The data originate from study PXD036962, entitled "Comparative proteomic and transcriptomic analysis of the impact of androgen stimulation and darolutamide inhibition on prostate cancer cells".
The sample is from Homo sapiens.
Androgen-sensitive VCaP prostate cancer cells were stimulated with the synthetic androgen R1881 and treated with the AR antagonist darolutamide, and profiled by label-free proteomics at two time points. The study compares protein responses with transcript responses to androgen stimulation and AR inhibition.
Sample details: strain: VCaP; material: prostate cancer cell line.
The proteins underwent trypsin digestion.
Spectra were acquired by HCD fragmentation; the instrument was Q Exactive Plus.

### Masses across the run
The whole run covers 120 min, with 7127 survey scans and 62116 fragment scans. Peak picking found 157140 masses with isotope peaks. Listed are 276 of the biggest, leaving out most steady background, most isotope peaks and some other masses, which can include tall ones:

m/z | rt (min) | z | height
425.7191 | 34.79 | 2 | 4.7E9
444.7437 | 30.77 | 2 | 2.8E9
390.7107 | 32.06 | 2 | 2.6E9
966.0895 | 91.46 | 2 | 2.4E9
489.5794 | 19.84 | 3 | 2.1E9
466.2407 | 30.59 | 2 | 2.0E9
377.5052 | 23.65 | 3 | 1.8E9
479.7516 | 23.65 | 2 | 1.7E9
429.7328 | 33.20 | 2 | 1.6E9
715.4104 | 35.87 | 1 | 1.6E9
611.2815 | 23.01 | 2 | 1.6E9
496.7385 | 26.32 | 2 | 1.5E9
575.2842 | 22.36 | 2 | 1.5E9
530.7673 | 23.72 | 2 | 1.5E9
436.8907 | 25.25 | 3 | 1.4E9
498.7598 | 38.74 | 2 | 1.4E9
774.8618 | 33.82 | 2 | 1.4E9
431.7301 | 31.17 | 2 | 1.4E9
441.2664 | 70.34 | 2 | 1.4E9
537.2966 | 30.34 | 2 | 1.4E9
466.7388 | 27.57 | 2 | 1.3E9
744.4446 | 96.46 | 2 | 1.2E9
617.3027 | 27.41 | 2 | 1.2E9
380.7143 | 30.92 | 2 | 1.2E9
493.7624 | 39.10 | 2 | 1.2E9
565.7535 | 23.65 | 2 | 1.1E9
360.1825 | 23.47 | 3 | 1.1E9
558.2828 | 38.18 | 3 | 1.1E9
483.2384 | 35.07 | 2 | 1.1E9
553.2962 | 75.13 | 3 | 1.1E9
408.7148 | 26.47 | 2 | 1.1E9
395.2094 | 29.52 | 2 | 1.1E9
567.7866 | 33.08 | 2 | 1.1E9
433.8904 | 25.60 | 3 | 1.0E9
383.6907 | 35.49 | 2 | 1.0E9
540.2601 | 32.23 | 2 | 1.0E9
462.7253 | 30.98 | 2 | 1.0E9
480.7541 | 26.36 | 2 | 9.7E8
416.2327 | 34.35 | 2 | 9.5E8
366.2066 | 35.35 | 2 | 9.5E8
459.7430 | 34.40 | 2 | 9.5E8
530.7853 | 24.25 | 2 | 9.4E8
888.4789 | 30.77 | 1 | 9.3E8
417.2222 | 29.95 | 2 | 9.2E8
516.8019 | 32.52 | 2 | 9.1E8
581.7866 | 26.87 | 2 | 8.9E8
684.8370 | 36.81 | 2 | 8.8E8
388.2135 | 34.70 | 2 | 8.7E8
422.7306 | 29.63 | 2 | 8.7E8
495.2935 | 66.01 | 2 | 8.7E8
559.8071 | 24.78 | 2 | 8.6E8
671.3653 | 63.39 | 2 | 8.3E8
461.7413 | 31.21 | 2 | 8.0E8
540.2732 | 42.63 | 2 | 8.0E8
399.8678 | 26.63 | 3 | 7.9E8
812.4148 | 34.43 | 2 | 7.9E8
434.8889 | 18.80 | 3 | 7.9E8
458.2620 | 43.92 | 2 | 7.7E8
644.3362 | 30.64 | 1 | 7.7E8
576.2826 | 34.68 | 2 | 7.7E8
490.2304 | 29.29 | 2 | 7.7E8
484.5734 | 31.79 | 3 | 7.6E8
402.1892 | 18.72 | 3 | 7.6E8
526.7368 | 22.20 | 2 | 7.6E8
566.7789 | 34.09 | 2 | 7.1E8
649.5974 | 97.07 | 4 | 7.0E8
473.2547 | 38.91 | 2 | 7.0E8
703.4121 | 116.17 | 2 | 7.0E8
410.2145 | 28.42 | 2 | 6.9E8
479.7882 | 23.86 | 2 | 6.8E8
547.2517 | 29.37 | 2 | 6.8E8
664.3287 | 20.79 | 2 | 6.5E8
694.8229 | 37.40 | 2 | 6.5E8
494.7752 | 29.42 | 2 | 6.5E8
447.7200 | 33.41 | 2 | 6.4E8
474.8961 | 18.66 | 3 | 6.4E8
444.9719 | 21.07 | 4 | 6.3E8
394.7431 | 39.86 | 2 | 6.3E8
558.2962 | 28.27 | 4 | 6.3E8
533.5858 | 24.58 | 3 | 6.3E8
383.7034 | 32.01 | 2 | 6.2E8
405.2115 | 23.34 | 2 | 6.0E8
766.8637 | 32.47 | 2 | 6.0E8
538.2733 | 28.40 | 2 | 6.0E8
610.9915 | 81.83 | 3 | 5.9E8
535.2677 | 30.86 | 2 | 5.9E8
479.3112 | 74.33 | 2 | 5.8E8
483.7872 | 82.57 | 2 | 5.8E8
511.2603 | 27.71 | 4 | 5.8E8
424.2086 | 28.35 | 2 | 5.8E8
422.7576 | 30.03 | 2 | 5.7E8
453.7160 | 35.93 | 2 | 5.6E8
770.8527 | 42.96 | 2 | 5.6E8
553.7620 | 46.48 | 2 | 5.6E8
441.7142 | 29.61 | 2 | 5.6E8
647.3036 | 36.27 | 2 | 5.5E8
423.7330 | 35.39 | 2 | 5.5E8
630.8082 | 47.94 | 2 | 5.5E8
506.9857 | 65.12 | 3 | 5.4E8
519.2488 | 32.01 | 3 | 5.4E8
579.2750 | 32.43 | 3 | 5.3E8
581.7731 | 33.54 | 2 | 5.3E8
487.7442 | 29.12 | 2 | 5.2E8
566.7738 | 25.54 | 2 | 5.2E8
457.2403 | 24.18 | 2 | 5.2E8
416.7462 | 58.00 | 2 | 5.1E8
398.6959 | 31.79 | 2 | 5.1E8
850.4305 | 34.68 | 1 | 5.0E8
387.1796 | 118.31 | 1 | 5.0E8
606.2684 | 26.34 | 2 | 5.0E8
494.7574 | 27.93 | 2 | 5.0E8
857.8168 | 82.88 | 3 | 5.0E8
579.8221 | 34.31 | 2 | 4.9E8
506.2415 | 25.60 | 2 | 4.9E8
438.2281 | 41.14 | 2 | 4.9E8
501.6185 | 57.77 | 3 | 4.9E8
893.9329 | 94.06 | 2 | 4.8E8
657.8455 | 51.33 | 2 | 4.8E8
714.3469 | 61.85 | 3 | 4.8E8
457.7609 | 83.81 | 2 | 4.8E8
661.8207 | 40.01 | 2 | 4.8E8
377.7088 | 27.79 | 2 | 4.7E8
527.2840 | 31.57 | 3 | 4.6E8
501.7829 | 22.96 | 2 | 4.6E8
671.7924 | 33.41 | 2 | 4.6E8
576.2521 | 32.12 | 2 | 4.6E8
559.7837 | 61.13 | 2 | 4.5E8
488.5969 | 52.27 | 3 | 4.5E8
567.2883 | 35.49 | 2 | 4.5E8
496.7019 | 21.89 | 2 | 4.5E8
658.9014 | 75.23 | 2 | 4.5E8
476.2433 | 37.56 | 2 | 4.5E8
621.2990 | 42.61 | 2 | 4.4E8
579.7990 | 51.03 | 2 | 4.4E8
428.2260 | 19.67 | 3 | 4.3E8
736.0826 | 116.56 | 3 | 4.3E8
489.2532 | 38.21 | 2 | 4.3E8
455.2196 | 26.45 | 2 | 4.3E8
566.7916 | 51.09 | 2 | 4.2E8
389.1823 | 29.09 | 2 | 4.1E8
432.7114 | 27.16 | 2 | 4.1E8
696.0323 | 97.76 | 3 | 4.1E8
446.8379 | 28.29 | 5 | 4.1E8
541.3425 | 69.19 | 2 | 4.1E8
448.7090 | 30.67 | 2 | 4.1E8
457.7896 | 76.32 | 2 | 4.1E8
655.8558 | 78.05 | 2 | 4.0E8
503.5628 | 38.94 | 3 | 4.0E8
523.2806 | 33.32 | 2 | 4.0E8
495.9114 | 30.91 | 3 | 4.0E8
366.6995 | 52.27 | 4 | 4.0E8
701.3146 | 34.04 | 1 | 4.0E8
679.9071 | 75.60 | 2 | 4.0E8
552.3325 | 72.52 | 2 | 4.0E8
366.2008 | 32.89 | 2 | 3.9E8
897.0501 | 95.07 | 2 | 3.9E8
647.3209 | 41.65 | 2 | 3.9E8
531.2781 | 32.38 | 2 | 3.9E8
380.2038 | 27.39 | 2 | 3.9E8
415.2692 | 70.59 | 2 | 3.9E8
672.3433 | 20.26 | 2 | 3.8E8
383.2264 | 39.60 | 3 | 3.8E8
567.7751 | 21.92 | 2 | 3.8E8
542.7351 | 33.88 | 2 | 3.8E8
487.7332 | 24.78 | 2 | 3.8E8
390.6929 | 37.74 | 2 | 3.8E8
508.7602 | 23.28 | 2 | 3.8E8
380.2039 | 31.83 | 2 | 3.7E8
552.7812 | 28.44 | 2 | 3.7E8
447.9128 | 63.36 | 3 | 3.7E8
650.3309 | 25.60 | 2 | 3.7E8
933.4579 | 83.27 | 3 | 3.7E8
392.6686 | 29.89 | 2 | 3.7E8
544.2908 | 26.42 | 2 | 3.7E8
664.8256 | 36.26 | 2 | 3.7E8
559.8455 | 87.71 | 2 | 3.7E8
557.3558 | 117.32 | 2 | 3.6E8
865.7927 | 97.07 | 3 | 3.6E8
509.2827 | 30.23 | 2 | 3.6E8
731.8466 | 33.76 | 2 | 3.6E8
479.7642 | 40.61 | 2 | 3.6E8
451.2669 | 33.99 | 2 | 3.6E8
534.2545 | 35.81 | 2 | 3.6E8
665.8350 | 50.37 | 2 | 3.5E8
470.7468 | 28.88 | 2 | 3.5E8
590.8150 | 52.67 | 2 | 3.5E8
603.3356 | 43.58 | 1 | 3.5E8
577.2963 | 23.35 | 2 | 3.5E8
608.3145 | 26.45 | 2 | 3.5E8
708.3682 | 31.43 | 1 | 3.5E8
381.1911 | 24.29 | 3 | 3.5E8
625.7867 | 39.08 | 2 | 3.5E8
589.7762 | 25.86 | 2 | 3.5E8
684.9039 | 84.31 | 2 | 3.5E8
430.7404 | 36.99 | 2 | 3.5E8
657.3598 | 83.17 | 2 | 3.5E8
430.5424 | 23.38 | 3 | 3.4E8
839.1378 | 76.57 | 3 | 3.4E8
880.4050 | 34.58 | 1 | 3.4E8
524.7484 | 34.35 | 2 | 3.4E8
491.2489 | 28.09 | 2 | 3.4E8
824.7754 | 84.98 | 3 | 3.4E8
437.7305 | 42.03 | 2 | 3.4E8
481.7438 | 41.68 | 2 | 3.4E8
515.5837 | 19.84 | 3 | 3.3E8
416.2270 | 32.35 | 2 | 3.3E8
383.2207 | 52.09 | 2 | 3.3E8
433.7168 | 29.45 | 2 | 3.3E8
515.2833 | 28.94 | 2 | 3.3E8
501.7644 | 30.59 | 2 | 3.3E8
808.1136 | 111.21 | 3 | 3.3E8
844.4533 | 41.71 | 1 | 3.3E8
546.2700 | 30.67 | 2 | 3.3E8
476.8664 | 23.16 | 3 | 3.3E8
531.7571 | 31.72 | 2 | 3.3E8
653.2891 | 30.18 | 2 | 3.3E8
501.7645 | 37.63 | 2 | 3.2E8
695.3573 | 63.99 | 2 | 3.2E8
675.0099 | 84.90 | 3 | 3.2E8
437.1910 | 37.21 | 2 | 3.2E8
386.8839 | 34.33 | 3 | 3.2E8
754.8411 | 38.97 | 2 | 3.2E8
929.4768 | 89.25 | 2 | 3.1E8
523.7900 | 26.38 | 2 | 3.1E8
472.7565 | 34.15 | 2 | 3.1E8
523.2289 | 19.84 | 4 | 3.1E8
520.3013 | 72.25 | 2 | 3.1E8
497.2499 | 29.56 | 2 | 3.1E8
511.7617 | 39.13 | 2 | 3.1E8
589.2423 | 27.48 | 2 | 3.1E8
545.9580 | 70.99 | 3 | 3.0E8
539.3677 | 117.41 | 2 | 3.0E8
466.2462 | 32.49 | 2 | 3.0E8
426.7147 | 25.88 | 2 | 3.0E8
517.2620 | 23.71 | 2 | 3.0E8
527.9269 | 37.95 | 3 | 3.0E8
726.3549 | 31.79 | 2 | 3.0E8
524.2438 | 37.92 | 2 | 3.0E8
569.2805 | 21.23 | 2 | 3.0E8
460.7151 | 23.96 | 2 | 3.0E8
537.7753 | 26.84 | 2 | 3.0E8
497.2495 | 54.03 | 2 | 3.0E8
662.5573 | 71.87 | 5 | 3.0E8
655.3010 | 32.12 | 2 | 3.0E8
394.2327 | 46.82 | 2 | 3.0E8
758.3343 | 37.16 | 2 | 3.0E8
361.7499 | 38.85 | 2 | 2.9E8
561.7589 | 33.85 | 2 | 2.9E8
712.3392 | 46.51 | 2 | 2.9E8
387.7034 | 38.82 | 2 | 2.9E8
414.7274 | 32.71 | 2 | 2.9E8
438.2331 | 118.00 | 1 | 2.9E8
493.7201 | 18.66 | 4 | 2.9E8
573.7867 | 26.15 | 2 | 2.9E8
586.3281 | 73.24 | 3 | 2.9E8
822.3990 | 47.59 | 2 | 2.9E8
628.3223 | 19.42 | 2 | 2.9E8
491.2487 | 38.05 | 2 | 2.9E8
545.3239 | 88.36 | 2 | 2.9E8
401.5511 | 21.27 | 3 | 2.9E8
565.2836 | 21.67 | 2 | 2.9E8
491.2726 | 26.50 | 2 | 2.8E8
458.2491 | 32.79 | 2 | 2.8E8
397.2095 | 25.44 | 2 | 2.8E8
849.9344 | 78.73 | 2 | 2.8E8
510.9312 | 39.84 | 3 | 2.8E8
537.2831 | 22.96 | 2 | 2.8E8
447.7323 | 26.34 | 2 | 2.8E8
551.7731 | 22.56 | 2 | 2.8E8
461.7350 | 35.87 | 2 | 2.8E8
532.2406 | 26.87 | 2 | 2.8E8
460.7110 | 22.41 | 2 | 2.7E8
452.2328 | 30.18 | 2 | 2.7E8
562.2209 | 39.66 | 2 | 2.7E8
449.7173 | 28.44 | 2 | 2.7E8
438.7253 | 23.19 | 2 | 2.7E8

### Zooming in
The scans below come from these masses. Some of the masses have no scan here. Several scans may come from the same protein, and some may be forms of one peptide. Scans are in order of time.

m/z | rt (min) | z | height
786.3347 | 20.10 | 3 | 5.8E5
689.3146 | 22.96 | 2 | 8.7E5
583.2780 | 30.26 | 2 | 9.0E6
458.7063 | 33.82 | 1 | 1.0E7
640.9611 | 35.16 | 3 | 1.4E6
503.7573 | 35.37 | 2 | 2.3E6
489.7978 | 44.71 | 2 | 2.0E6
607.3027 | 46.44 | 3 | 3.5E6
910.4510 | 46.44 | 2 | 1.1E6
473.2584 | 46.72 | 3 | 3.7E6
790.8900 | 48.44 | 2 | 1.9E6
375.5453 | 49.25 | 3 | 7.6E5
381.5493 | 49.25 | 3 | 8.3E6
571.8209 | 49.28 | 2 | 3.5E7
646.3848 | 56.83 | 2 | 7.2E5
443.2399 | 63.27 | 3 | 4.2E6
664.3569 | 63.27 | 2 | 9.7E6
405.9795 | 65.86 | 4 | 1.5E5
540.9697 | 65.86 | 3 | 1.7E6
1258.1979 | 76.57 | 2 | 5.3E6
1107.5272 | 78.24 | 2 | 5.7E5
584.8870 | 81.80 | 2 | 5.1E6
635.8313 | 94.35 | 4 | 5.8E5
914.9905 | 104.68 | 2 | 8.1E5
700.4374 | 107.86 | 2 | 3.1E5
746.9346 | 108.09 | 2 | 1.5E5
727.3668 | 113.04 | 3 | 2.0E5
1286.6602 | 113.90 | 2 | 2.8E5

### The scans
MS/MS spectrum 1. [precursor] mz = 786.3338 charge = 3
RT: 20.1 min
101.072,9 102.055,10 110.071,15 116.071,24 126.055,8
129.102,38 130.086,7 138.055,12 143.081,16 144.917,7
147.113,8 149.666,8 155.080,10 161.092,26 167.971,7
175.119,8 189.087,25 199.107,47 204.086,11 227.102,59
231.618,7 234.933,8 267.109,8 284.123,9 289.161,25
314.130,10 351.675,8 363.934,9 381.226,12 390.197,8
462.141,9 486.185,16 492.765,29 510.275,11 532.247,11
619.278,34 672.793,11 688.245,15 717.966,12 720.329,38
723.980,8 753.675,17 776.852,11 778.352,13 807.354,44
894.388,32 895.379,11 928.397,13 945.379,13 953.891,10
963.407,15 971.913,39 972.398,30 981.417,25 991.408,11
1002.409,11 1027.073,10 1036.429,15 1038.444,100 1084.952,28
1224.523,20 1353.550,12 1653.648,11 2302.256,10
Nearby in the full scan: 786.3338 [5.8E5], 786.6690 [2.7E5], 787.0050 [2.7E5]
Annotated peaks: 175.12 (y1 +R), 289.16 (y3 +GG), 532.25 (y5 +NE), 619.28 (y6 +S), 720.33 (y7 +T), 807.35 (y8 +S), 894.39 (y9 +S), 981.42 (y10 +S), 1038.44 (y11 +G), 928.40 (y19²⁺), 971.91 (y20²⁺ +S), 1036.43 (y21²⁺ +E), 1084.95 (y22²⁺ +P), 189.09 (b2 +ST), 963.41 (y10-H2O), 161.09 (a2), 199.11 (internal TP), 227.10 (internal PE), 486.19 (internal PESGD), 102.06 (immonium E)
Interpretation: STPESGDSDKESVGSSSTSNEGGR
Match confidence: 90%
Source protein: OTU domain-containing protein 7B (OTUD7B, Q6GQQ9)

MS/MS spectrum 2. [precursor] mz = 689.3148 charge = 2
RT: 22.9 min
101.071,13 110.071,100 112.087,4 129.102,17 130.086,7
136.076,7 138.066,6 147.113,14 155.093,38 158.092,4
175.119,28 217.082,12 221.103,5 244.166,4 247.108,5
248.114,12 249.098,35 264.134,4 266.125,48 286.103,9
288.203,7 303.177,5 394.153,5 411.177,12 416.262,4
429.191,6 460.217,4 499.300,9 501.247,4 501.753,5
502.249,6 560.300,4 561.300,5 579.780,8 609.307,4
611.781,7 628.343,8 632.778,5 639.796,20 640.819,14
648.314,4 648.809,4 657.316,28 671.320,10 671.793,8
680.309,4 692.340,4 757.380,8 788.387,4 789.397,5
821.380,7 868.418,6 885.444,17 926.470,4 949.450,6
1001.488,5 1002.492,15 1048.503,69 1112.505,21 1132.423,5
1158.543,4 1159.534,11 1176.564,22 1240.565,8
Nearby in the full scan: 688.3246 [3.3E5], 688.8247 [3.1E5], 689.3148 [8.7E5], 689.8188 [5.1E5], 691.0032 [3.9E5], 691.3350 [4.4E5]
Annotated peaks: 175.12 (y1 +R), 303.18 (y2 +Q), 416.26 (y3 +I), 692.34 (y5 +EM[Oxidation]), 821.38 (y6 +E), 949.45 (y7 +Q), 1112.51 (y8 +Y), 1240.57 (y9 +Q), 266.13 (b2 +HQ), 429.19 (b3 +Y), 158.09 (y1-NH3), 499.30 (y4-CH4SO), 628.34 (y5-CH4SO), 757.38 (y6-CH4SO), 885.44 (y7-CH4SO), 1048.50 (y8-CH4SO), 1176.56 (y9-CH4SO), 611.78 (y9-H2O²⁺), 248.11 (b2-H2O), 249.10 (b2-NH3), 411.18 (b3-H2O), 657.32 (prec-CH4SO²⁺), 680.31 (prec-H2O²⁺), 101.07 (immonium Q), 110.07 (immonium H), 112.09 (immonium R-NH3), 136.08 (immonium Y)
Interpretation: HQYQEEM[Oxidation]IQR
Match confidence: 99%
Source protein: OTU domain-containing protein 7B (OTUD7B, Q6GQQ9)

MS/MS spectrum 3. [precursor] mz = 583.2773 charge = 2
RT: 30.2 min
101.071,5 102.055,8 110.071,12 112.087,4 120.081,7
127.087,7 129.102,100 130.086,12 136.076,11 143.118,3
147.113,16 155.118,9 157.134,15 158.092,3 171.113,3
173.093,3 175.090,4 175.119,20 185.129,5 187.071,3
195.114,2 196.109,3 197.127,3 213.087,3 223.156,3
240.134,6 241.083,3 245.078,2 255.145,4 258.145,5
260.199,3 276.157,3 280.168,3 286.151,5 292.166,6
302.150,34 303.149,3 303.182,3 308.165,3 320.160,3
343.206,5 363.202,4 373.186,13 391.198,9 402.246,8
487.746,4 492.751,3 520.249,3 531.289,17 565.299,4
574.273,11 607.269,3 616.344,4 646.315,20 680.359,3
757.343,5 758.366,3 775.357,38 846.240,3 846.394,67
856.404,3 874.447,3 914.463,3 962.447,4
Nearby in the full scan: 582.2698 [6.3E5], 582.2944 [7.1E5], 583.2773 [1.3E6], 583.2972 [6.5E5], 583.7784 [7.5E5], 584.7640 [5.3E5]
Annotated peaks: 175.12 (y1 +R), 402.25 (y3 +VQ), 531.29 (y4 +E), 646.32 (y5 +D), 775.36 (y6 +E), 846.39 (y7 +A), 487.75 (y8²⁺ +K), 320.16 (b2 +[Formyl]-YK), 391.20 (b3 +A), 158.09 (y1-NH3), 286.15 (y2-NH3), 757.34 (y6-H2O), 302.15 (b2-H2O), 373.19 (b3-H2O), 292.17 (a2), 363.20 (a3), 574.27 (prec-H2O²⁺), 245.08 (internal ED), 101.07 (immonium Q), 102.06 (immonium E), 112.09 (immonium R-NH3), 136.08 (immonium Y)
Interpretation: [Formyl]-YKAEDEVQR
Match confidence: 90%
Source protein: Heat shock 70 kDa protein 1A (HSPA1A, P0DMV8) (or a close relative)

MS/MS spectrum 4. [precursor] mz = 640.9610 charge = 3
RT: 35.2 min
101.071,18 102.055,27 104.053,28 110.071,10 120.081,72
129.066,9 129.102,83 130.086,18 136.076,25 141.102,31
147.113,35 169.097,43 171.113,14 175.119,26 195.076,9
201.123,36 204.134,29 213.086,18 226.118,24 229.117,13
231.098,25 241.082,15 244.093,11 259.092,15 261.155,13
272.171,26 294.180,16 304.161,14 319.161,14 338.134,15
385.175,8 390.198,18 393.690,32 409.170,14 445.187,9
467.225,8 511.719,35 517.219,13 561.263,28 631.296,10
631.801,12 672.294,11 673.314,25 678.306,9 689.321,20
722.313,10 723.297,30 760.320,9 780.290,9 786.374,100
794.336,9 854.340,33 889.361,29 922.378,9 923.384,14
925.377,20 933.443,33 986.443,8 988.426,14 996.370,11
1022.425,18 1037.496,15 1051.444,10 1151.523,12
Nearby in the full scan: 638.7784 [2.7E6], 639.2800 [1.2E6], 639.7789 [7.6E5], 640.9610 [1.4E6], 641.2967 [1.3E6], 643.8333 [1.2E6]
Annotated peaks: 175.12 (y1 +R), 304.16 (y2 +E), 561.26 (y5 +GAE), 689.32 (y6 +Q), 786.37 (y7 +P), 393.69 (y7²⁺), 933.44 (y8 +F), 467.23 (y8²⁺), 760.32 (b7), 889.36 (b8 +E), 445.19 (b8²⁺), 988.43 (b9 +V), 672.29 (y6-NH3), 385.18 (y7-NH3²⁺), 226.12 (b2-NH3), 101.07 (immonium Q), 102.06 (immonium E), 120.08 (immonium F)
Interpretation: NKDNSSNEVFPQGAEER
Match confidence: 99%
Source protein: Vezatin (VEZT, Q9HBM0)

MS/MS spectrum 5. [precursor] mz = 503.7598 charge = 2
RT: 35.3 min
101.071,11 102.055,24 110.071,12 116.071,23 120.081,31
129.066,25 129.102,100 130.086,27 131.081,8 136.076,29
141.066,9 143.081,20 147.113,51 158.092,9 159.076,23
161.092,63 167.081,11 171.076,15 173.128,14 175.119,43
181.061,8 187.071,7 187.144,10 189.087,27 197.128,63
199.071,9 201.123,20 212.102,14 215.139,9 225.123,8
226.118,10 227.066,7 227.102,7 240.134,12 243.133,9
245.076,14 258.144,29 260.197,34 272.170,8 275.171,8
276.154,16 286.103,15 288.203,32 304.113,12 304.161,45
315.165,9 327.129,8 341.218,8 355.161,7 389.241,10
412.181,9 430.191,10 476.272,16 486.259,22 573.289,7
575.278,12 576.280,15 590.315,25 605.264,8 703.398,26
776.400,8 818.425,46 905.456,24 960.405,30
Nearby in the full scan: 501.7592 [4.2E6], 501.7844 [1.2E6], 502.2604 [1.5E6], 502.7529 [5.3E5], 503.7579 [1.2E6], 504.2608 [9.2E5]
Annotated peaks: 147.11 (y1 +K), 276.15 (y2 +E), 389.24 (y3 +L), 476.27 (y4 +S), 590.32 (y5 +N), 703.40 (y6 +L), 818.43 (y7 +D), 905.46 (y8 +S), 189.09 (b2 +TS), 304.11 (b3 +D), 129.10 (y1-H2O), 130.09 (y1-NH3), 258.14 (y2-H2O), 573.29 (y5-NH3), 171.08 (b2-H2O), 286.10 (b3-H2O), 161.09 (a2), 315.17 (internal LNS), 430.19 (internal SDLN), 102.06 (immonium E)
Interpretation: TSDLNSLEK
Match confidence: 90%
Source protein: KICSTOR subunit 2 (KICS2, Q96MD2)

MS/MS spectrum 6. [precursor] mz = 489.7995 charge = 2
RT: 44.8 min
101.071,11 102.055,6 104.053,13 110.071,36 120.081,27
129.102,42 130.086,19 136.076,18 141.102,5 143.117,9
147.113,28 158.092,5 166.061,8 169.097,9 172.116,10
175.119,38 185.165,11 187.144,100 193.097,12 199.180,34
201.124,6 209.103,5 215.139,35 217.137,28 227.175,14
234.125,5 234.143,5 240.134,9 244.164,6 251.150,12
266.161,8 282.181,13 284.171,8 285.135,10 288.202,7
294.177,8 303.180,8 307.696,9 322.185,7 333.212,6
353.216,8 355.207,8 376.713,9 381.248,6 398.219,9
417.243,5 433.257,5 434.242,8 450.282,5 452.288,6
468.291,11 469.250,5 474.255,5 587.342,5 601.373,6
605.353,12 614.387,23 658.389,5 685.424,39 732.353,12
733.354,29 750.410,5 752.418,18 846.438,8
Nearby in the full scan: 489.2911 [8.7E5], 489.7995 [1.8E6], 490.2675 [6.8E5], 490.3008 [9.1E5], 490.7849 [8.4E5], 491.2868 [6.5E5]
Annotated peaks: 147.11 (y1 +K), 284.17 (y2 +H), 355.21 (y3 +A), 468.29 (y4 +L), 605.35 (y5 +H), 303.18 (y5²⁺), 752.42 (y6 +F), 376.71 (y6²⁺), 433.26 (y7²⁺ +L), 227.18 (b2 +LL), 129.10 (y1-H2O), 130.09 (y1-NH3), 266.16 (y2-H2O), 450.28 (y4-H2O), 199.18 (a2), 322.19 (internal HLA), 398.22 (internal LFH), 110.07 (immonium H), 120.08 (immonium F)
Interpretation: LLFHLAHK
Match confidence: 99%
Source protein: Intraflagellar transport protein 56 (IFT56, A0AVF1)

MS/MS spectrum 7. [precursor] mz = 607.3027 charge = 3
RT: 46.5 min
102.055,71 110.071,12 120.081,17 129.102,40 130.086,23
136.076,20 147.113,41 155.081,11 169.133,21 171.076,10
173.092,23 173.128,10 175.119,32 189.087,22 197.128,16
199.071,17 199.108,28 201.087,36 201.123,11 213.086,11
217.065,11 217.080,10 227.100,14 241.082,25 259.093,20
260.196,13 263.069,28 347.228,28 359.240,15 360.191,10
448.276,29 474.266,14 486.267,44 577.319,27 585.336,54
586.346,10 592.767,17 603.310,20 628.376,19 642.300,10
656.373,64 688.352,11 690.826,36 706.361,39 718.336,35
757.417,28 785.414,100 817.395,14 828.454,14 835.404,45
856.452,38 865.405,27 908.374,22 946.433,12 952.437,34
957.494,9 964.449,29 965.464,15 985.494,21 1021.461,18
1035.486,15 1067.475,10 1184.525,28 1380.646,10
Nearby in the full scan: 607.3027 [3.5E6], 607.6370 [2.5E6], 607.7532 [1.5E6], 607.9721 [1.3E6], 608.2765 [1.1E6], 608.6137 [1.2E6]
Annotated peaks: 147.11 (y1 +K), 260.20 (y2 +I), 347.23 (y3 +S), 448.28 (y4 +T), 577.32 (y5 +E), 706.36 (y6 +E), 835.40 (y7 +E), 964.45 (y8 +E), 1035.49 (y9 +A), 486.27 (b4), 585.34 (b5 +V), 656.37 (b6 +A), 785.41 (b7 +E), 856.45 (b8 +A), 985.49 (b9 +E), 129.10 (y1-H2O), 130.09 (y1-NH3), 688.35 (y6-H2O), 817.40 (y7-H2O), 946.43 (y8-H2O), 628.38 (a6), 757.42 (a7), 828.45 (a8), 957.49 (a9), 171.08 (internal TS-H2O), 173.09 (internal AE-CO), 173.13 (internal SI-CO), 189.09 (internal TS), 201.09 (internal AE), 201.12 (internal SI), 241.08 (internal EE-H2O), 259.09 (internal EE), 102.06 (immonium E)
Interpretation: SRLEVAEAEEEETSIK
Match confidence: 99%
Source protein: WD repeat-containing protein 46 (WDR46, O15213)

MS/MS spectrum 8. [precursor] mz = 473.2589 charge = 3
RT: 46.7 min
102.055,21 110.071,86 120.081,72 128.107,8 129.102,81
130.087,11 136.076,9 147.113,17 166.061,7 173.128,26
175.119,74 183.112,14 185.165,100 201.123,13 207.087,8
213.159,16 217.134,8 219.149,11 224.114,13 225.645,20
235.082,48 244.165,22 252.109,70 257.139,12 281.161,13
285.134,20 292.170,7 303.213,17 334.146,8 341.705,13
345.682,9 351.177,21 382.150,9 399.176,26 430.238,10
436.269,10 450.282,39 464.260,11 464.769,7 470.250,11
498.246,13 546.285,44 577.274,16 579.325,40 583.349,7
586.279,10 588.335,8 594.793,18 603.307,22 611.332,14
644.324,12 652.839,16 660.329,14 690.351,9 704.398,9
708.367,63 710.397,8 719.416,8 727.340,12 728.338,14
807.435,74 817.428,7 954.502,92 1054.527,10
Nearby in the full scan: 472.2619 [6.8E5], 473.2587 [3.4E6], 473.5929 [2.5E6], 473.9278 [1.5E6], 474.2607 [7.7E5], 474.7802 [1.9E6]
Annotated peaks: 175.12 (y1 +R), 303.21 (y2 +K), 450.28 (y3 +F), 225.65 (y3²⁺), 579.33 (y4 +E), 708.37 (y5 +E), 807.44 (y6 +V), 954.50 (y7 +F), 546.29 (y8²⁺ +H), 603.31 (y9²⁺ +N), 652.84 (y10²⁺ +V), 213.16 (b2 +LV), 464.26 (b4 +NH), 611.33 (b5 +F), 710.40 (b6 +V), 217.13 (y3-NH3²⁺), 281.16 (y4-H2O²⁺), 690.35 (y5-H2O), 345.68 (y5-H2O²⁺), 594.79 (y9-NH3²⁺), 644.32 (y10-NH3²⁺), 185.17 (a2), 436.27 (a4), 224.11 (internal NH-CO), 252.11 (internal NH), 257.14 (internal HF-CO), 285.13 (internal HF), 351.18 (internal VNH), 399.18 (internal NHF), 498.25 (internal VNHF), 102.06 (immonium E), 110.07 (immonium H), 120.08 (immonium F)
Interpretation: LVNHFVEEFKR
Match confidence: 99%
Source protein: Heat shock 70 kDa protein 1A (HSPA1A, P0DMV8)

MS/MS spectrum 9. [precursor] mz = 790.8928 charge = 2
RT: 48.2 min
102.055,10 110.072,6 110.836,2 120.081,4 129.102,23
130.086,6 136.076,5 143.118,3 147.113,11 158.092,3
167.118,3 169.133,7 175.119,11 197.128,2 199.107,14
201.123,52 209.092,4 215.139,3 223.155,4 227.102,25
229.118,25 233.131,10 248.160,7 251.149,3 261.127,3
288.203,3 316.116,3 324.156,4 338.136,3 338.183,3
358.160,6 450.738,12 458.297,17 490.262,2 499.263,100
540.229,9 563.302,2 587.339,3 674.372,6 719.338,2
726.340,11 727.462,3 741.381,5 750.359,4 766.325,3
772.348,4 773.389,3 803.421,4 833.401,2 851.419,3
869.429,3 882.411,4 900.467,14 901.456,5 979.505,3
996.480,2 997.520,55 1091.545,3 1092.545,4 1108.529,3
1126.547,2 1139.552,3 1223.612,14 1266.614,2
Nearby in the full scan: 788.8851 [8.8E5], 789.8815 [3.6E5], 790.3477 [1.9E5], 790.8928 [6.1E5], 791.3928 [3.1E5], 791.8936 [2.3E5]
Annotated peaks: 147.11 (y1 +K), 248.16 (y2 +T), 458.30 (y4 +PL), 587.34 (y5 +E), 674.37 (y6 +S), 803.42 (y7 +E), 900.47 (y8 +P), 450.74 (y8²⁺), 997.52 (y9 +P), 499.26 (y9²⁺), 1223.61 (y11 +PE), 229.12 (b2 +DI), 358.16 (b3 +E), 129.10 (y1-H2O), 130.09 (y1-NH3), 979.51 (y9-H2O), 490.26 (y9-H2O²⁺), 201.12 (a2), 197.13 (internal LT-H2O), 199.11 (internal EP-CO), 209.09 (internal EP-H2O), 215.14 (internal LT), 227.10 (internal EP), 324.16 (internal PEP), 540.23 (internal PPESE), 102.06 (immonium E)
Interpretation: DIEPEPPESEPLTK
Match confidence: 99%
Source protein: Transmembrane protein 79 (TMEM79, Q9BSE2)

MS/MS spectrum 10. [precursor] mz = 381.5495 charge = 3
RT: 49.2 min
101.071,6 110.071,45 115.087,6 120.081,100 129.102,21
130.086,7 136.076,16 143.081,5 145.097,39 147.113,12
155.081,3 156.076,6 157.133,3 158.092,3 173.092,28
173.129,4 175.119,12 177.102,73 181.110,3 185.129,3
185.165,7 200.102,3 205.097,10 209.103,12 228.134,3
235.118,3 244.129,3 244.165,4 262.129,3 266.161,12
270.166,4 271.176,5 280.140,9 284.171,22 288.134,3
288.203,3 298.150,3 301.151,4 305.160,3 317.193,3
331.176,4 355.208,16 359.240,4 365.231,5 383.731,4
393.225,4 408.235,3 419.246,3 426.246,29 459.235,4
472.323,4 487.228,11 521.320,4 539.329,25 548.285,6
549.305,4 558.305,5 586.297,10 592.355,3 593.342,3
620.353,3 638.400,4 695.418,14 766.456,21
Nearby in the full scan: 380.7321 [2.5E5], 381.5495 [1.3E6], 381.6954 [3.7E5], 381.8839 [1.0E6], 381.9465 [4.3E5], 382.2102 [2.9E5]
Annotated peaks: 147.11 (y1 +K), 284.17 (y2 +H), 355.21 (y3 +A), 426.25 (y4 +A), 539.33 (y5 +L), 270.17 (y5²⁺), 638.40 (y6 +V), 695.42 (y7 +G), 766.46 (y8 +A), 383.73 (y8²⁺), 419.25 (y9²⁺ +A), 205.10 (b2 +GF), 129.10 (y1-H2O), 130.09 (y1-NH3), 266.16 (y2-H2O), 408.24 (y4-H2O), 288.13 (b3-H2O), 487.23 (b6-H2O), 586.30 (b7-H2O), 177.10 (a2), 115.09 (internal AA-CO), 143.08 (internal AA), 145.10 (internal TA-CO), 155.08 (internal TA-H2O), 157.13 (internal LA-CO), 173.09 (internal TA), 181.11 (internal AH-CO), 185.13 (internal LA), 200.10 (internal AAG), 209.10 (internal AH), 228.13 (internal AGV), 244.13 (internal TAA), 280.14 (internal AAH), 301.15 (internal TAAG), 393.23 (internal LAAH), 110.07 (immonium H), 120.08 (immonium F)
Interpretation: GFTAAGVLAAHK
Match confidence: 99%
Source protein: Pyrroline-5-carboxylate reductase 1, mitochondrial (PYCR1, P32322)

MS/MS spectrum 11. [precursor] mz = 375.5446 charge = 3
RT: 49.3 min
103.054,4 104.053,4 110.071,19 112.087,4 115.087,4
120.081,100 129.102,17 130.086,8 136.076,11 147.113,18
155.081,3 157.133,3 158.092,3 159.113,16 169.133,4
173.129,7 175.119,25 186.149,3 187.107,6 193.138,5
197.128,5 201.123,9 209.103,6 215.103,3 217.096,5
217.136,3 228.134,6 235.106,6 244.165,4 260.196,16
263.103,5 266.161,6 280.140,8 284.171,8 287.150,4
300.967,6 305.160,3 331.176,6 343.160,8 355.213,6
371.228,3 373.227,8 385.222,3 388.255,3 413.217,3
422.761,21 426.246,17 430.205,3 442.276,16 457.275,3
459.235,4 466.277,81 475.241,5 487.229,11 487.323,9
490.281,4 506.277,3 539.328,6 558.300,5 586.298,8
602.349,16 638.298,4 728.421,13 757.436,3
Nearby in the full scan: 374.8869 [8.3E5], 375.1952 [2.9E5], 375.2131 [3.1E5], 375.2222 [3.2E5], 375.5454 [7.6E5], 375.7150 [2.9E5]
Compared with scan 10, the neutral mass is about 18.01 Da lighter. Recurring here: that scan's y1, y2, y3, y4 and y5.
Annotated peaks: 147.11 (y1 +K), 284.17 (y2 +H), 355.21 (y3 +A), 426.25 (y4 +A), 539.33 (y5 +L), 430.21 (b5), 487.23 (b6 +G), 586.30 (b7 +V), 129.10 (y1-H2O), 130.09 (y1-NH3), 266.16 (y2-H2O), 459.24 (a6), 558.30 (a7), 228.13 (internal AGV), 280.14 (internal AAH), 110.07 (immonium H), 120.08 (immonium F)
Interpretation: GFT[Dehydrated]AAGVLAAHK
Match confidence: 80%
Source protein: Pyrroline-5-carboxylate reductase 1, mitochondrial (PYCR1, P32322), if the peptide is right

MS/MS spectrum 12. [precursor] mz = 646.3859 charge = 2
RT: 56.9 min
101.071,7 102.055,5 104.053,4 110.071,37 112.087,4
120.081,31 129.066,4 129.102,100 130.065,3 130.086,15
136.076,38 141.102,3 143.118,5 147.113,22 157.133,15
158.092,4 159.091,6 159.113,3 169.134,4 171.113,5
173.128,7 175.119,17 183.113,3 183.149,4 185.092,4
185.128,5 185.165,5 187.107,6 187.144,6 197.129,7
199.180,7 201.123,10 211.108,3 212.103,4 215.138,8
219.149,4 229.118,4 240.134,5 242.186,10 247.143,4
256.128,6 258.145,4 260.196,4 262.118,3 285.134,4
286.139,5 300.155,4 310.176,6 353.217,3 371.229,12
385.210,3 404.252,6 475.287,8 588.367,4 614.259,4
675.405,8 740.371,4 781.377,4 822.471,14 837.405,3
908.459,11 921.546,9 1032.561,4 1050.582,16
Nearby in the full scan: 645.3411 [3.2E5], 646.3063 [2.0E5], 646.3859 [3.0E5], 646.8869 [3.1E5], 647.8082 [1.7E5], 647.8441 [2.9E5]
Annotated peaks: 147.11 (y1 +K), 404.25 (y4 +GTV), 475.29 (y5 +A), 588.37 (y6 +I), 675.41 (y7 +S), 822.47 (y8 +F), 921.55 (y9 +V), 1050.58 (y10 +E), 242.19 (b2 +LK), 371.23 (b3 +E), 129.10 (y1-H2O), 130.09 (y1-NH3), 353.22 (b3-H2O), 240.13 (internal GTV-H2O), 258.15 (internal GTV), 102.06 (immonium E), 120.08 (immonium F)
Interpretation: LKEVFSIAGTVK
Match confidence: 99%
Source protein: Myelin expression factor 2 (MYEF2, Q9P2K5)

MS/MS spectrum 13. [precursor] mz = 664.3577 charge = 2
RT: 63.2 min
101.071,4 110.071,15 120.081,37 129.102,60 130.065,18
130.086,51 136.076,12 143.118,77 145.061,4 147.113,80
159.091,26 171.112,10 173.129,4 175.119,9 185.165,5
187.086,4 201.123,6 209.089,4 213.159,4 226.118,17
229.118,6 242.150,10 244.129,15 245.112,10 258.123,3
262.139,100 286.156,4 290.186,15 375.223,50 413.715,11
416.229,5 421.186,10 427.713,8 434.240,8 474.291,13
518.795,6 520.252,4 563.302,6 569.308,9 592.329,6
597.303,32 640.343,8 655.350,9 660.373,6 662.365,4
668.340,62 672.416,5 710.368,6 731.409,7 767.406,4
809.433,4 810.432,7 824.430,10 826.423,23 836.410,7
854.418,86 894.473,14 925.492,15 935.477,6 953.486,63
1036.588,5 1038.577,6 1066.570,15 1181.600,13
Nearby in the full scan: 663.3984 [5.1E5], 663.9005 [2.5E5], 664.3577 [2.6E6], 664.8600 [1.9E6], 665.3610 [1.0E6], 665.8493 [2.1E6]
Annotated peaks: 147.11 (y1 +K), 262.14 (y2 +D), 375.22 (y3 +L), 474.29 (y4 +V), 660.37 (y5 +W), 731.41 (y6 +A), 894.47 (y7 +Y), 1036.59 (y8 +K[Methyl]), 518.80 (y8²⁺), 592.33 (y9²⁺ +F), 145.06 (b2 +GS), 434.24 (b4 +FK[Methyl]), 597.30 (b5 +Y), 668.34 (b6 +A), 854.42 (b7 +W), 427.71 (b7²⁺), 953.49 (b8 +V), 1066.57 (b9 +L), 1181.60 (b10 +D), 129.10 (y1-H2O), 130.09 (y1-NH3), 244.13 (y2-H2O), 245.11 (y2-NH3), 416.23 (b4-H2O), 836.41 (b7-H2O), 935.48 (b8-H2O), 569.31 (a5), 640.34 (a6), 826.42 (a7), 925.49 (a8), 1038.58 (a9), 655.35 (prec-H2O²⁺), 185.17 (internal VL-CO), 201.12 (internal LD-CO), 213.16 (internal VL), 229.12 (internal LD), 258.12 (internal AW), 286.16 (internal WV), 290.19 (internal FK[Methyl]), 421.19 (internal YAW), 520.25 (internal YAWV), 120.08 (immonium F), 136.08 (immonium Y), 159.09 (immonium W)
Interpretation: GSFK[Methyl]YAWVLDK
Match confidence: 90%
Source protein: Elongation factor 1-alpha 1 (EEF1A1, P68104) (or a close relative)

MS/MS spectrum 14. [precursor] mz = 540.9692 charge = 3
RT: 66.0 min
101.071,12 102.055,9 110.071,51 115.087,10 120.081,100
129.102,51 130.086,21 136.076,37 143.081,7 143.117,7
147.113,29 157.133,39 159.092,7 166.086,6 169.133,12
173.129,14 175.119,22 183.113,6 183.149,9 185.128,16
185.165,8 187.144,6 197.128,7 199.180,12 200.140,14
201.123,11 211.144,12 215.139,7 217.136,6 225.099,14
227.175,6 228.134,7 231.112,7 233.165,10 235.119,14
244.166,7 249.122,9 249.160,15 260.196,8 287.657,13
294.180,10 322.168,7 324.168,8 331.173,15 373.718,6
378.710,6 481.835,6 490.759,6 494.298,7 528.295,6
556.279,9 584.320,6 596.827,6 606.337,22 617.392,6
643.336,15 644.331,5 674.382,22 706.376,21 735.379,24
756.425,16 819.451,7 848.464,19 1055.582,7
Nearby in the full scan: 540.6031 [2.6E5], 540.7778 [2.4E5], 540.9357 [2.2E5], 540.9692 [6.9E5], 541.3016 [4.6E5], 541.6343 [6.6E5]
Annotated peaks: 147.11 (y1 +K), 260.20 (y2 +L), 494.30 (y4 +SF), 706.38 (y6 +PD), 1055.58 (y9 +HVI), 528.30 (y9²⁺), 596.83 (y10²⁺ +H), 185.13 (b2 +AL), 129.10 (y1-H2O), 130.09 (y1-NH3), 157.13 (a2), 110.07 (immonium H), 120.08 (immonium F)
Interpretation: ALFPHHVIPDSFLK
Match confidence: 99%
Source protein: Cap-specific mRNA (nucleoside-2'-O-)-methyltransferase 2 (CMTR2, Q8IYT2)

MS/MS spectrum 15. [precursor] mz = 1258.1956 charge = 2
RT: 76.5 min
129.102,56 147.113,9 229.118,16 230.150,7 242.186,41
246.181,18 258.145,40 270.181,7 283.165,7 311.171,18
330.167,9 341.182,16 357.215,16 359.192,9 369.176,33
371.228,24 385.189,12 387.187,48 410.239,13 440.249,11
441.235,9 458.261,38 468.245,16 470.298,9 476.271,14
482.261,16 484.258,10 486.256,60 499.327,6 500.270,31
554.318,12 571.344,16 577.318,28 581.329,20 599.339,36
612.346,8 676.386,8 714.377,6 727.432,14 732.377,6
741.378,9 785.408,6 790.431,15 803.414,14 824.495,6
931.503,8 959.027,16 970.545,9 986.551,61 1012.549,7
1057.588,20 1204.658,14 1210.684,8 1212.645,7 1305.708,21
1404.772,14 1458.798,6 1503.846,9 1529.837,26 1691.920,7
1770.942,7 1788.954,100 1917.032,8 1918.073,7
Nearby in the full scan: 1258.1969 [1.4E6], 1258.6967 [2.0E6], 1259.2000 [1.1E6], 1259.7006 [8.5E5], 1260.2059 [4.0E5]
Annotated peaks: 147.11 (y1 +K), 246.18 (y2 +V), 476.27 (y4 +TE), 577.32 (y5 +T), 676.39 (y6 +V), 790.43 (y7 +N), 986.55 (y9 +PV), 1057.59 (y10 +A), 1204.66 (y11 +F), 1305.71 (y12 +T), 1404.77 (y13 +V), 1503.85 (y14 +V), 1788.95 (y17 +PGM), 1917.03 (y18 +K), 959.03 (y18²⁺), 229.12 (b2 +VE), 330.17 (b3 +T), 387.19 (b4 +G), 486.26 (b5 +V), 599.34 (b6 +L), 727.43 (b7 +K), 824.50 (b8 +P), 1012.55 (b10 +GM), 1210.68 (b12 +VV), 1458.80 (b14 +TF), 1529.84 (b15 +A), 129.10 (y1-H2O), 357.22 (y3-H2O), 458.26 (y4-H2O), 1770.94 (y17-H2O), 369.18 (b4-H2O), 468.25 (b5-H2O), 581.33 (b6-H2O), 359.19 (a4), 571.34 (a6), 242.19 (internal LK), 258.15 (internal TGV), 270.18 (internal GVL), 311.17 (internal PVN), 371.23 (internal TGVL), 385.19 (internal PGMV), 410.24 (internal PVNV), 484.26 (internal PGMVV)
Interpretation: VETGVLKPGMVVTFAPVNVTTEVK
Match confidence: 99%
Source protein: Elongation factor 1-alpha 1 (EEF1A1, P68104) (or a close relative)

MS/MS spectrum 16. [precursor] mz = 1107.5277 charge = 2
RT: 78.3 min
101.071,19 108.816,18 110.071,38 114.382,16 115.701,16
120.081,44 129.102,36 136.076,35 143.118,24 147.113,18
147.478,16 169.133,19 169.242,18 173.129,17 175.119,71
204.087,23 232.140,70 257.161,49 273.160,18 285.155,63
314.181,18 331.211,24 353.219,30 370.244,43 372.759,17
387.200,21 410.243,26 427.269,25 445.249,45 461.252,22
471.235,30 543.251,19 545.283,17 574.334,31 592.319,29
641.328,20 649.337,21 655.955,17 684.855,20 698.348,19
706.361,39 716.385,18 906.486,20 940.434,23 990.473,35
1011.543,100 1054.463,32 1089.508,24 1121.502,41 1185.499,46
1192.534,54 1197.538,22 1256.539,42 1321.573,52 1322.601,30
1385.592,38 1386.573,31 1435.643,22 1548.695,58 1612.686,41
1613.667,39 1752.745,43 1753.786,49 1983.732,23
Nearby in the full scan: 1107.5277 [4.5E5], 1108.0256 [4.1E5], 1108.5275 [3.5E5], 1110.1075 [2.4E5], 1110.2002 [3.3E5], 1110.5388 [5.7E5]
Annotated peaks: 175.12 (y1 +R), 232.14 (y2 +G), 331.21 (y3 +V), 445.25 (y5 +GG), 592.32 (y6 +F), 649.34 (y7 +G), 706.36 (y8 +G), 940.43 (y10 +SM[Oxidation]), 1054.46 (y11 +N), 1185.50 (y12 +M), 1256.54 (y13 +A), 1385.59 (y14 +E), 285.16 (b4), 716.39 (b9), 314.18 (y3-NH3), 990.47 (y11-CH4SO), 698.35 (b9-H2O), 1011.54 (b12-H2O), 1548.70 (b17-NH3), 1752.75 (b19-NH3), 143.12 (a2), 257.16 (a4), 120.08 (immonium F)
Interpretation: IGGGIGFGGLEAMNSM[Oxidation]GGFGGVGR
Match confidence: 99%
Source protein: Myelin expression factor 2 (MYEF2, Q9P2K5)

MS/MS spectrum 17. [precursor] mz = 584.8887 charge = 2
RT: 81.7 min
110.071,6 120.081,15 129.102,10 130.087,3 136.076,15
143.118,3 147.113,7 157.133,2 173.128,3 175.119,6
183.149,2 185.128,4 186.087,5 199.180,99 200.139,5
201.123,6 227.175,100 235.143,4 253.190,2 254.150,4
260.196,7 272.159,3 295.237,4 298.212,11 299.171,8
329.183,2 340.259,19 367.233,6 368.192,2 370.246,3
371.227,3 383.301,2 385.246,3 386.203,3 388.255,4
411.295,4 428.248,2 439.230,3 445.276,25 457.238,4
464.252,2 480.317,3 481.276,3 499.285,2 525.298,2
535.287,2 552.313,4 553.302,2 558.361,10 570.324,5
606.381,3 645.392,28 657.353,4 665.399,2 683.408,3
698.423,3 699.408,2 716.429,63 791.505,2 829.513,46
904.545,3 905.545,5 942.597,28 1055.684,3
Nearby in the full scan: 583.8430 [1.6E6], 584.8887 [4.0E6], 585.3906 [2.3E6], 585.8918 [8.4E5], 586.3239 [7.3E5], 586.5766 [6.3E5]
Annotated peaks: 147.11 (y1 +K), 260.20 (y2 +L), 388.26 (y3 +Q), 445.28 (y4 +G), 558.36 (y5 +I), 645.39 (y6 +S), 716.43 (y7 +A), 829.51 (y8 +I), 942.60 (y9 +I), 1055.68 (y10 +L), 227.18 (b2 +LL), 340.26 (b3 +I), 129.10 (y1-H2O), 130.09 (y1-NH3), 370.25 (y3-H2O), 371.23 (y3-NH3), 428.25 (y4-NH3), 698.42 (y7-H2O), 699.41 (y7-NH3), 199.18 (a2), 157.13 (internal IA-CO), 173.13 (internal SI-CO), 185.13 (internal IA), 186.09 (internal GQ), 201.12 (internal SI), 254.15 (internal IAS-H2O), 272.16 (internal IAS), 298.21 (internal IIA), 299.17 (internal IGQ), 329.18 (internal ASIG), 385.25 (internal IIAS), 386.20 (internal SIGQ), 411.30 (internal LIIA)
Interpretation: LLIIASIGQLK
Match confidence: 99%
Source protein: Tubulin-specific chaperone E (TBCE, Q15813)

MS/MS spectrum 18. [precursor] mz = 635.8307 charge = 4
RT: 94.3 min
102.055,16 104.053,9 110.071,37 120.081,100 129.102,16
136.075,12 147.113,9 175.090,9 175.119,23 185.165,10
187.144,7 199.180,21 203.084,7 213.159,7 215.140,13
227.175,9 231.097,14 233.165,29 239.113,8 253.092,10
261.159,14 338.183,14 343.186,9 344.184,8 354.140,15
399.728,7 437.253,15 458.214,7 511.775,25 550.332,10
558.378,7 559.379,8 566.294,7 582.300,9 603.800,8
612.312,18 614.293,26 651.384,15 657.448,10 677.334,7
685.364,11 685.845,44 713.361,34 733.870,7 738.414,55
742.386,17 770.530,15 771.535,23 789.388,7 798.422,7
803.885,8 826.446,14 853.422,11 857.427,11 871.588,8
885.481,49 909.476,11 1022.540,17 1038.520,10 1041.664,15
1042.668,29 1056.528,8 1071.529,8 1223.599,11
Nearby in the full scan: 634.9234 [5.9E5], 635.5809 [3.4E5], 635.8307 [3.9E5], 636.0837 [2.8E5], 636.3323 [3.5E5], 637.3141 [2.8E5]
Annotated peaks: 175.12 (y1 +R), 338.18 (y2 +Y), 437.25 (y3 +V), 550.33 (y4 +L), 651.38 (y5 +T), 738.41 (y6 +S), 885.48 (y7 +F), 1022.54 (y8 +H), 511.78 (y8²⁺), 1223.60 (y10 +SN), 612.31 (y10²⁺), 685.85 (y11²⁺ +F), 742.39 (y12²⁺ +L), 857.43 (y14²⁺ +TE), 261.16 (b2 +FL), 614.29 (b5 +THD), 713.36 (b6 +V), 826.45 (b7 +L), 1056.53 (b9 +TE), 603.80 (y10-NH3²⁺), 677.33 (y11-NH3²⁺), 733.87 (y12-NH3²⁺), 909.48 (b8-H2O), 1038.52 (b9-H2O), 233.17 (a2), 685.36 (a6), 185.17 (internal VL-CO), 187.14 (internal LT-CO), 213.16 (internal VL), 215.14 (internal LT), 231.10 (internal TE), 239.11 (internal TH), 253.09 (internal HD), 354.14 (internal THD), 102.06 (immonium E), 110.07 (immonium H), 120.08 (immonium F), 136.08 (immonium Y)
Interpretation: FLTHDVLTELFSNHFSTLVYR via the M+1 peak
Match confidence: 99%
Source protein: Transient receptor potential cation channel subfamily M member 8 (TRPM8, Q7Z2W7)

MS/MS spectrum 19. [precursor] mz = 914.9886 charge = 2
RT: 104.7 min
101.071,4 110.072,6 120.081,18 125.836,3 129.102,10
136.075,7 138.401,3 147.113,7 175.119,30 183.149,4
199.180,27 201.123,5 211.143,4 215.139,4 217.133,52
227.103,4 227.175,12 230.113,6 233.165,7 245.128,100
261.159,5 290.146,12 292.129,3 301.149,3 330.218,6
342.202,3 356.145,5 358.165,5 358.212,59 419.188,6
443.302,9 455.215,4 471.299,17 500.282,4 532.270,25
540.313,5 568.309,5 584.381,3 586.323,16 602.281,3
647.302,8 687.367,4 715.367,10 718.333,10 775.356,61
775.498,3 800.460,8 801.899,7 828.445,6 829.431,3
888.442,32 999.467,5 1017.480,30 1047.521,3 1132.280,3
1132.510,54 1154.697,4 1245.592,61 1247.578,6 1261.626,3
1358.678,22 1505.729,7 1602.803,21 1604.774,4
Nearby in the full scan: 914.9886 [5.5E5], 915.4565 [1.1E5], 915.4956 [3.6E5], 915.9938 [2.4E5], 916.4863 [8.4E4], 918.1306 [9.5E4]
Annotated peaks: 175.12 (y1 +R), 290.15 (y2 +D), 419.19 (y3 +E), 532.27 (y4 +I), 647.30 (y5 +D), 718.33 (y6 +A), 775.36 (y7 +G), 888.44 (y8 +I), 1017.48 (y9 +E), 1132.51 (y10 +D), 1245.59 (y11 +L), 1358.68 (y12 +I), 1505.73 (y13 +F), 1602.80 (y14 +P), 801.90 (y14²⁺), 227.18 (b2 +II), 471.30 (b4 +PF), 584.38 (b5 +I), 999.47 (y9-H2O), 199.18 (a2), 443.30 (a4), 183.15 (internal IP-CO), 211.14 (internal IP), 217.13 (internal PF-CO), 233.17 (internal FI-CO), 245.13 (internal PF), 261.16 (internal FI), 342.20 (internal ILD), 358.21 (internal IPF), 586.32 (internal PFILD), 715.37 (internal PFILDE), 120.08 (immonium F)
Interpretation: IIPFILDEIGADIEDR
Match confidence: 99%
Source protein: Pyrroline-5-carboxylate reductase 1, mitochondrial (PYCR1, P32322)

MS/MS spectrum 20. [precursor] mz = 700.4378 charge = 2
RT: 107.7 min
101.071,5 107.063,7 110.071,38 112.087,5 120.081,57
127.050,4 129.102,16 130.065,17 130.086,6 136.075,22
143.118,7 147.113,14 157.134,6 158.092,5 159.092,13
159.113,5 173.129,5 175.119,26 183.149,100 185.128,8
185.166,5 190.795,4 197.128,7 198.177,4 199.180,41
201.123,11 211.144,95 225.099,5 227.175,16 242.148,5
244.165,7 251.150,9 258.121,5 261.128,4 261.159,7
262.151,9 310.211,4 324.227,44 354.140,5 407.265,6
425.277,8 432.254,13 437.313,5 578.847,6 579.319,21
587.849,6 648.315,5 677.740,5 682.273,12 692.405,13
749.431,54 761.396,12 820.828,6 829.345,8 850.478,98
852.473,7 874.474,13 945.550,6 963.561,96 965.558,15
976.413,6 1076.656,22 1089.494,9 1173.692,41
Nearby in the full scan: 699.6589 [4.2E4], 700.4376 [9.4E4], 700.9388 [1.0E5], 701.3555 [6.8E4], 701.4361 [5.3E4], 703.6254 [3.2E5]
Annotated peaks: 175.12 (y1 +R), 262.15 (y2 +S), 432.25 (y4 +AV), 579.32 (y5 +F), 692.41 (y6 +L), 749.43 (y7 +G), 850.48 (y8 +T), 963.56 (y9 +L), 1076.66 (y10 +L), 1173.69 (y11 +P), 227.18 (b2 +LL), 324.23 (b3 +P), 437.31 (b4 +L), 158.09 (y1-NH3), 945.55 (y9-H2O), 199.18 (a2), 183.15 (internal LP-CO), 211.14 (internal LP), 261.16 (internal LF), 425.28 (internal PLLT), 112.09 (immonium R-NH3), 120.08 (immonium F)
Interpretation: LLPLLTGLFAVSR
Match confidence: 99%
Source protein: Transmembrane protein 79 (TMEM79, Q9BSE2)

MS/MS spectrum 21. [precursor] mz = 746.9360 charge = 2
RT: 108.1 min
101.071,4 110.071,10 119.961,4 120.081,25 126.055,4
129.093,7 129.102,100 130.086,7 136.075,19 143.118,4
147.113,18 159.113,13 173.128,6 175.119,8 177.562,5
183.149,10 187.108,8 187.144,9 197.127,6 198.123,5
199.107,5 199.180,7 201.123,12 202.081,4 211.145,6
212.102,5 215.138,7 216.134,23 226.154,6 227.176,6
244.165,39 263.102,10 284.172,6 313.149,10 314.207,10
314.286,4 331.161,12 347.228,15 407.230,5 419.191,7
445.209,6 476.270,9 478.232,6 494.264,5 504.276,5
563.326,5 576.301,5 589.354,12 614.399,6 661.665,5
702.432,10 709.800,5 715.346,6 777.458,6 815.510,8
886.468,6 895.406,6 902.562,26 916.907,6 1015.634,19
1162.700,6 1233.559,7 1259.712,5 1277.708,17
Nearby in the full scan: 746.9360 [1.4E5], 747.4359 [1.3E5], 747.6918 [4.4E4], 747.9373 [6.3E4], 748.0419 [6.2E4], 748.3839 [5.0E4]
Annotated peaks: 147.11 (y1 +K), 347.23 (y3 +SL), 476.27 (y4 +E), 589.35 (y5 +L), 702.43 (y6 +L), 815.51 (y7 +L), 902.56 (y8 +S), 1015.63 (y9 +L), 1162.70 (y10 +F), 216.13 (b2 +SK), 331.16 (b3 +D), 478.23 (b4 +F), 129.10 (y1-H2O), 130.09 (y1-NH3), 1259.71 (y11-H2O), 198.12 (b2-H2O), 199.11 (b2-NH3), 313.15 (b3-H2O), 314.21 (internal LSL), 504.28 (internal KDFL), 120.08 (immonium F)
Interpretation: SKDFLSLLLESLK
Match confidence: 99%
Source protein: Transmembrane protein 39A (TMEM39A, Q9NV64)

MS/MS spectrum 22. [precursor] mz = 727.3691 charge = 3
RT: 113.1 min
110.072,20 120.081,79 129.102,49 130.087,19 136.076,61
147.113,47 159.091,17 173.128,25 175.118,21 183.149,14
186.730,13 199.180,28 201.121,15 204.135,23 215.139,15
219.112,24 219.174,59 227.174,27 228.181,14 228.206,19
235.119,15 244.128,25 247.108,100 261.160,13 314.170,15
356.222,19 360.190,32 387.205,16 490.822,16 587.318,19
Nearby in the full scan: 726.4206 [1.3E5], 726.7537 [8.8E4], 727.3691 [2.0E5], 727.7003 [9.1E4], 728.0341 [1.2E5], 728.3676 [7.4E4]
Annotated peaks: none
Interpretation: no reliable match

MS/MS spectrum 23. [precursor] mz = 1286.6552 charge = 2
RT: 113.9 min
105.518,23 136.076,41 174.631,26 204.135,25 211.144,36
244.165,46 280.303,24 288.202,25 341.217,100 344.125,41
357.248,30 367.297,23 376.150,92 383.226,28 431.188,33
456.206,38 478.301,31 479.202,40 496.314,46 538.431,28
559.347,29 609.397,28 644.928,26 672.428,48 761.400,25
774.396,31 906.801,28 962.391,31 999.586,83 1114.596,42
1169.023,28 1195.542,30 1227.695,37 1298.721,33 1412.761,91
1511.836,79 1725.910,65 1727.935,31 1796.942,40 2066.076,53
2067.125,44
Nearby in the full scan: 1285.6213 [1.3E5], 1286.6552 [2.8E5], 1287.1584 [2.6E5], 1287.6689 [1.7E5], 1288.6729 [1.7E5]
Annotated peaks: 288.20 (y2 +LR), 559.35 (y5 +ASI), 672.43 (y6 +L), 999.59 (y9 +QQA), 1114.60 (y10 +D), 1227.70 (y11 +L), 1298.72 (y12 +A), 1412.76 (y13 +N), 1511.84 (y14 +V), 1725.91 (y16 +DV), 1796.94 (y17 +A), 2066.08 (y20 +PTA), 376.15 (b3 +YPD), 962.39 (b9), 344.13 (internal PDM), 456.21 (internal PTAAD), 136.08 (immonium Y)
Interpretation: YPDMPTAADVVNALDQQALASILR
Match confidence: 90%
Source protein: 12S rRNA N(4)-cytidine methyltransferase METTL15 (METTL15, A6NJ78)

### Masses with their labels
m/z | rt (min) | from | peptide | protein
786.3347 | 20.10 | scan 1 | STPESGDSDKESVGSSSTSNEGGR | OTUD7B
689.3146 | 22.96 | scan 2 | HQYQEEM[Oxidation]IQR | OTUD7B
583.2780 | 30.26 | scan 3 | [Formyl]-YKAEDEVQR | HSPA1A (or a close relative)
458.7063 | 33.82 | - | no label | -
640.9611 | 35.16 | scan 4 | NKDNSSNEVFPQGAEER | VEZT
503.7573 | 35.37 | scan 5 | TSDLNSLEK | KICS2
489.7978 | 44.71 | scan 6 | LLFHLAHK | IFT56
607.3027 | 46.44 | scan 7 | SRLEVAEAEEEETSIK | WDR46
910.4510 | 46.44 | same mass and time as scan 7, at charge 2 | SRLEVAEAEEEETSIK | WDR46
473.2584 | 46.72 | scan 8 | LVNHFVEEFKR | HSPA1A
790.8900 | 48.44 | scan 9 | DIEPEPPESEPLTK | TMEM79
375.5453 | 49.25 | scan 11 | GFT[Dehydrated]AAGVLAAHK (uncertain) | PYCR1, if the peptide is right
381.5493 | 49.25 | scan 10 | GFTAAGVLAAHK | PYCR1
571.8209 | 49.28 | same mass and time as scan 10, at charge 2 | GFTAAGVLAAHK | PYCR1
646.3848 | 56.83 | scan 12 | LKEVFSIAGTVK | MYEF2
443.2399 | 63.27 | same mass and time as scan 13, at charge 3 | GSFK[Methyl]YAWVLDK | EEF1A1 (or a close relative)
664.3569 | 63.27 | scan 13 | GSFK[Methyl]YAWVLDK | EEF1A1 (or a close relative)
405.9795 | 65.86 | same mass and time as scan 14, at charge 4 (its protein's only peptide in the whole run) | ALFPHHVIPDSFLK | CMTR2 (rests on one peptide)
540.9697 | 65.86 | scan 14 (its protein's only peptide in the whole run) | ALFPHHVIPDSFLK | CMTR2 (rests on one peptide)
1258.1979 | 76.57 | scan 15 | VETGVLKPGMVVTFAPVNVTTEVK | EEF1A1 (or a close relative)
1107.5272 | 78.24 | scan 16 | IGGGIGFGGLEAMNSM[Oxidation]GGFGGVGR | MYEF2
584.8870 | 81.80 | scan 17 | LLIIASIGQLK | TBCE
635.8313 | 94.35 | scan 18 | FLTHDVLTELFSNHFSTLVYR via the M+1 peak | TRPM8
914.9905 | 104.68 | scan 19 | IIPFILDEIGADIEDR | PYCR1
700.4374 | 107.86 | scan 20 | LLPLLTGLFAVSR | TMEM79
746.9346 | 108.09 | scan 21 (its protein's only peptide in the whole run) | SKDFLSLLLESLK | TMEM39A (rests on one peptide)
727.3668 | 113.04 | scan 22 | no label | -
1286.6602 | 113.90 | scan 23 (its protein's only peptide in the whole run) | YPDMPTAADVVNALDQQALASILR | METTL15 (rests on one peptide)

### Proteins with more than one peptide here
- Scans 1 and 2: 2 peptides of OTU domain-containing protein 7B (OTUD7B, Q6GQQ9). These scans cover residues 460-483 and 621-630 of its 843 residues.
- Scans 3 and 8: 2 peptides of Heat shock 70 kDa protein 1A (HSPA1A, P0DMV8). These scans cover residues 237-247 and 525-533 of its 641 residues. 1 of the peptides could also come from a close relative.
- Scans 9 and 20: 2 peptides of Transmembrane protein 79 (TMEM79, Q9BSE2). These scans cover residues 96-109 and 312-324 of its 394 residues.
- Scans 10 and 19: 2 peptides of Pyrroline-5-carboxylate reductase 1, mitochondrial (PYCR1, P32322). These scans cover residues 18-29 and 74-89 of its 319 residues. Scan 11 may belong here too.
- Scans 12 and 16: 2 peptides of Myelin expression factor 2 (MYEF2, Q9P2K5). These scans cover residues 249-260 and 377-400 of its 600 residues.
- Scans 13 and 15: 2 peptides of Elongation factor 1-alpha 1 (EEF1A1, P68104). These scans cover residues 52-62 and 267-290 of its 462 residues. Each could also come from a close relative.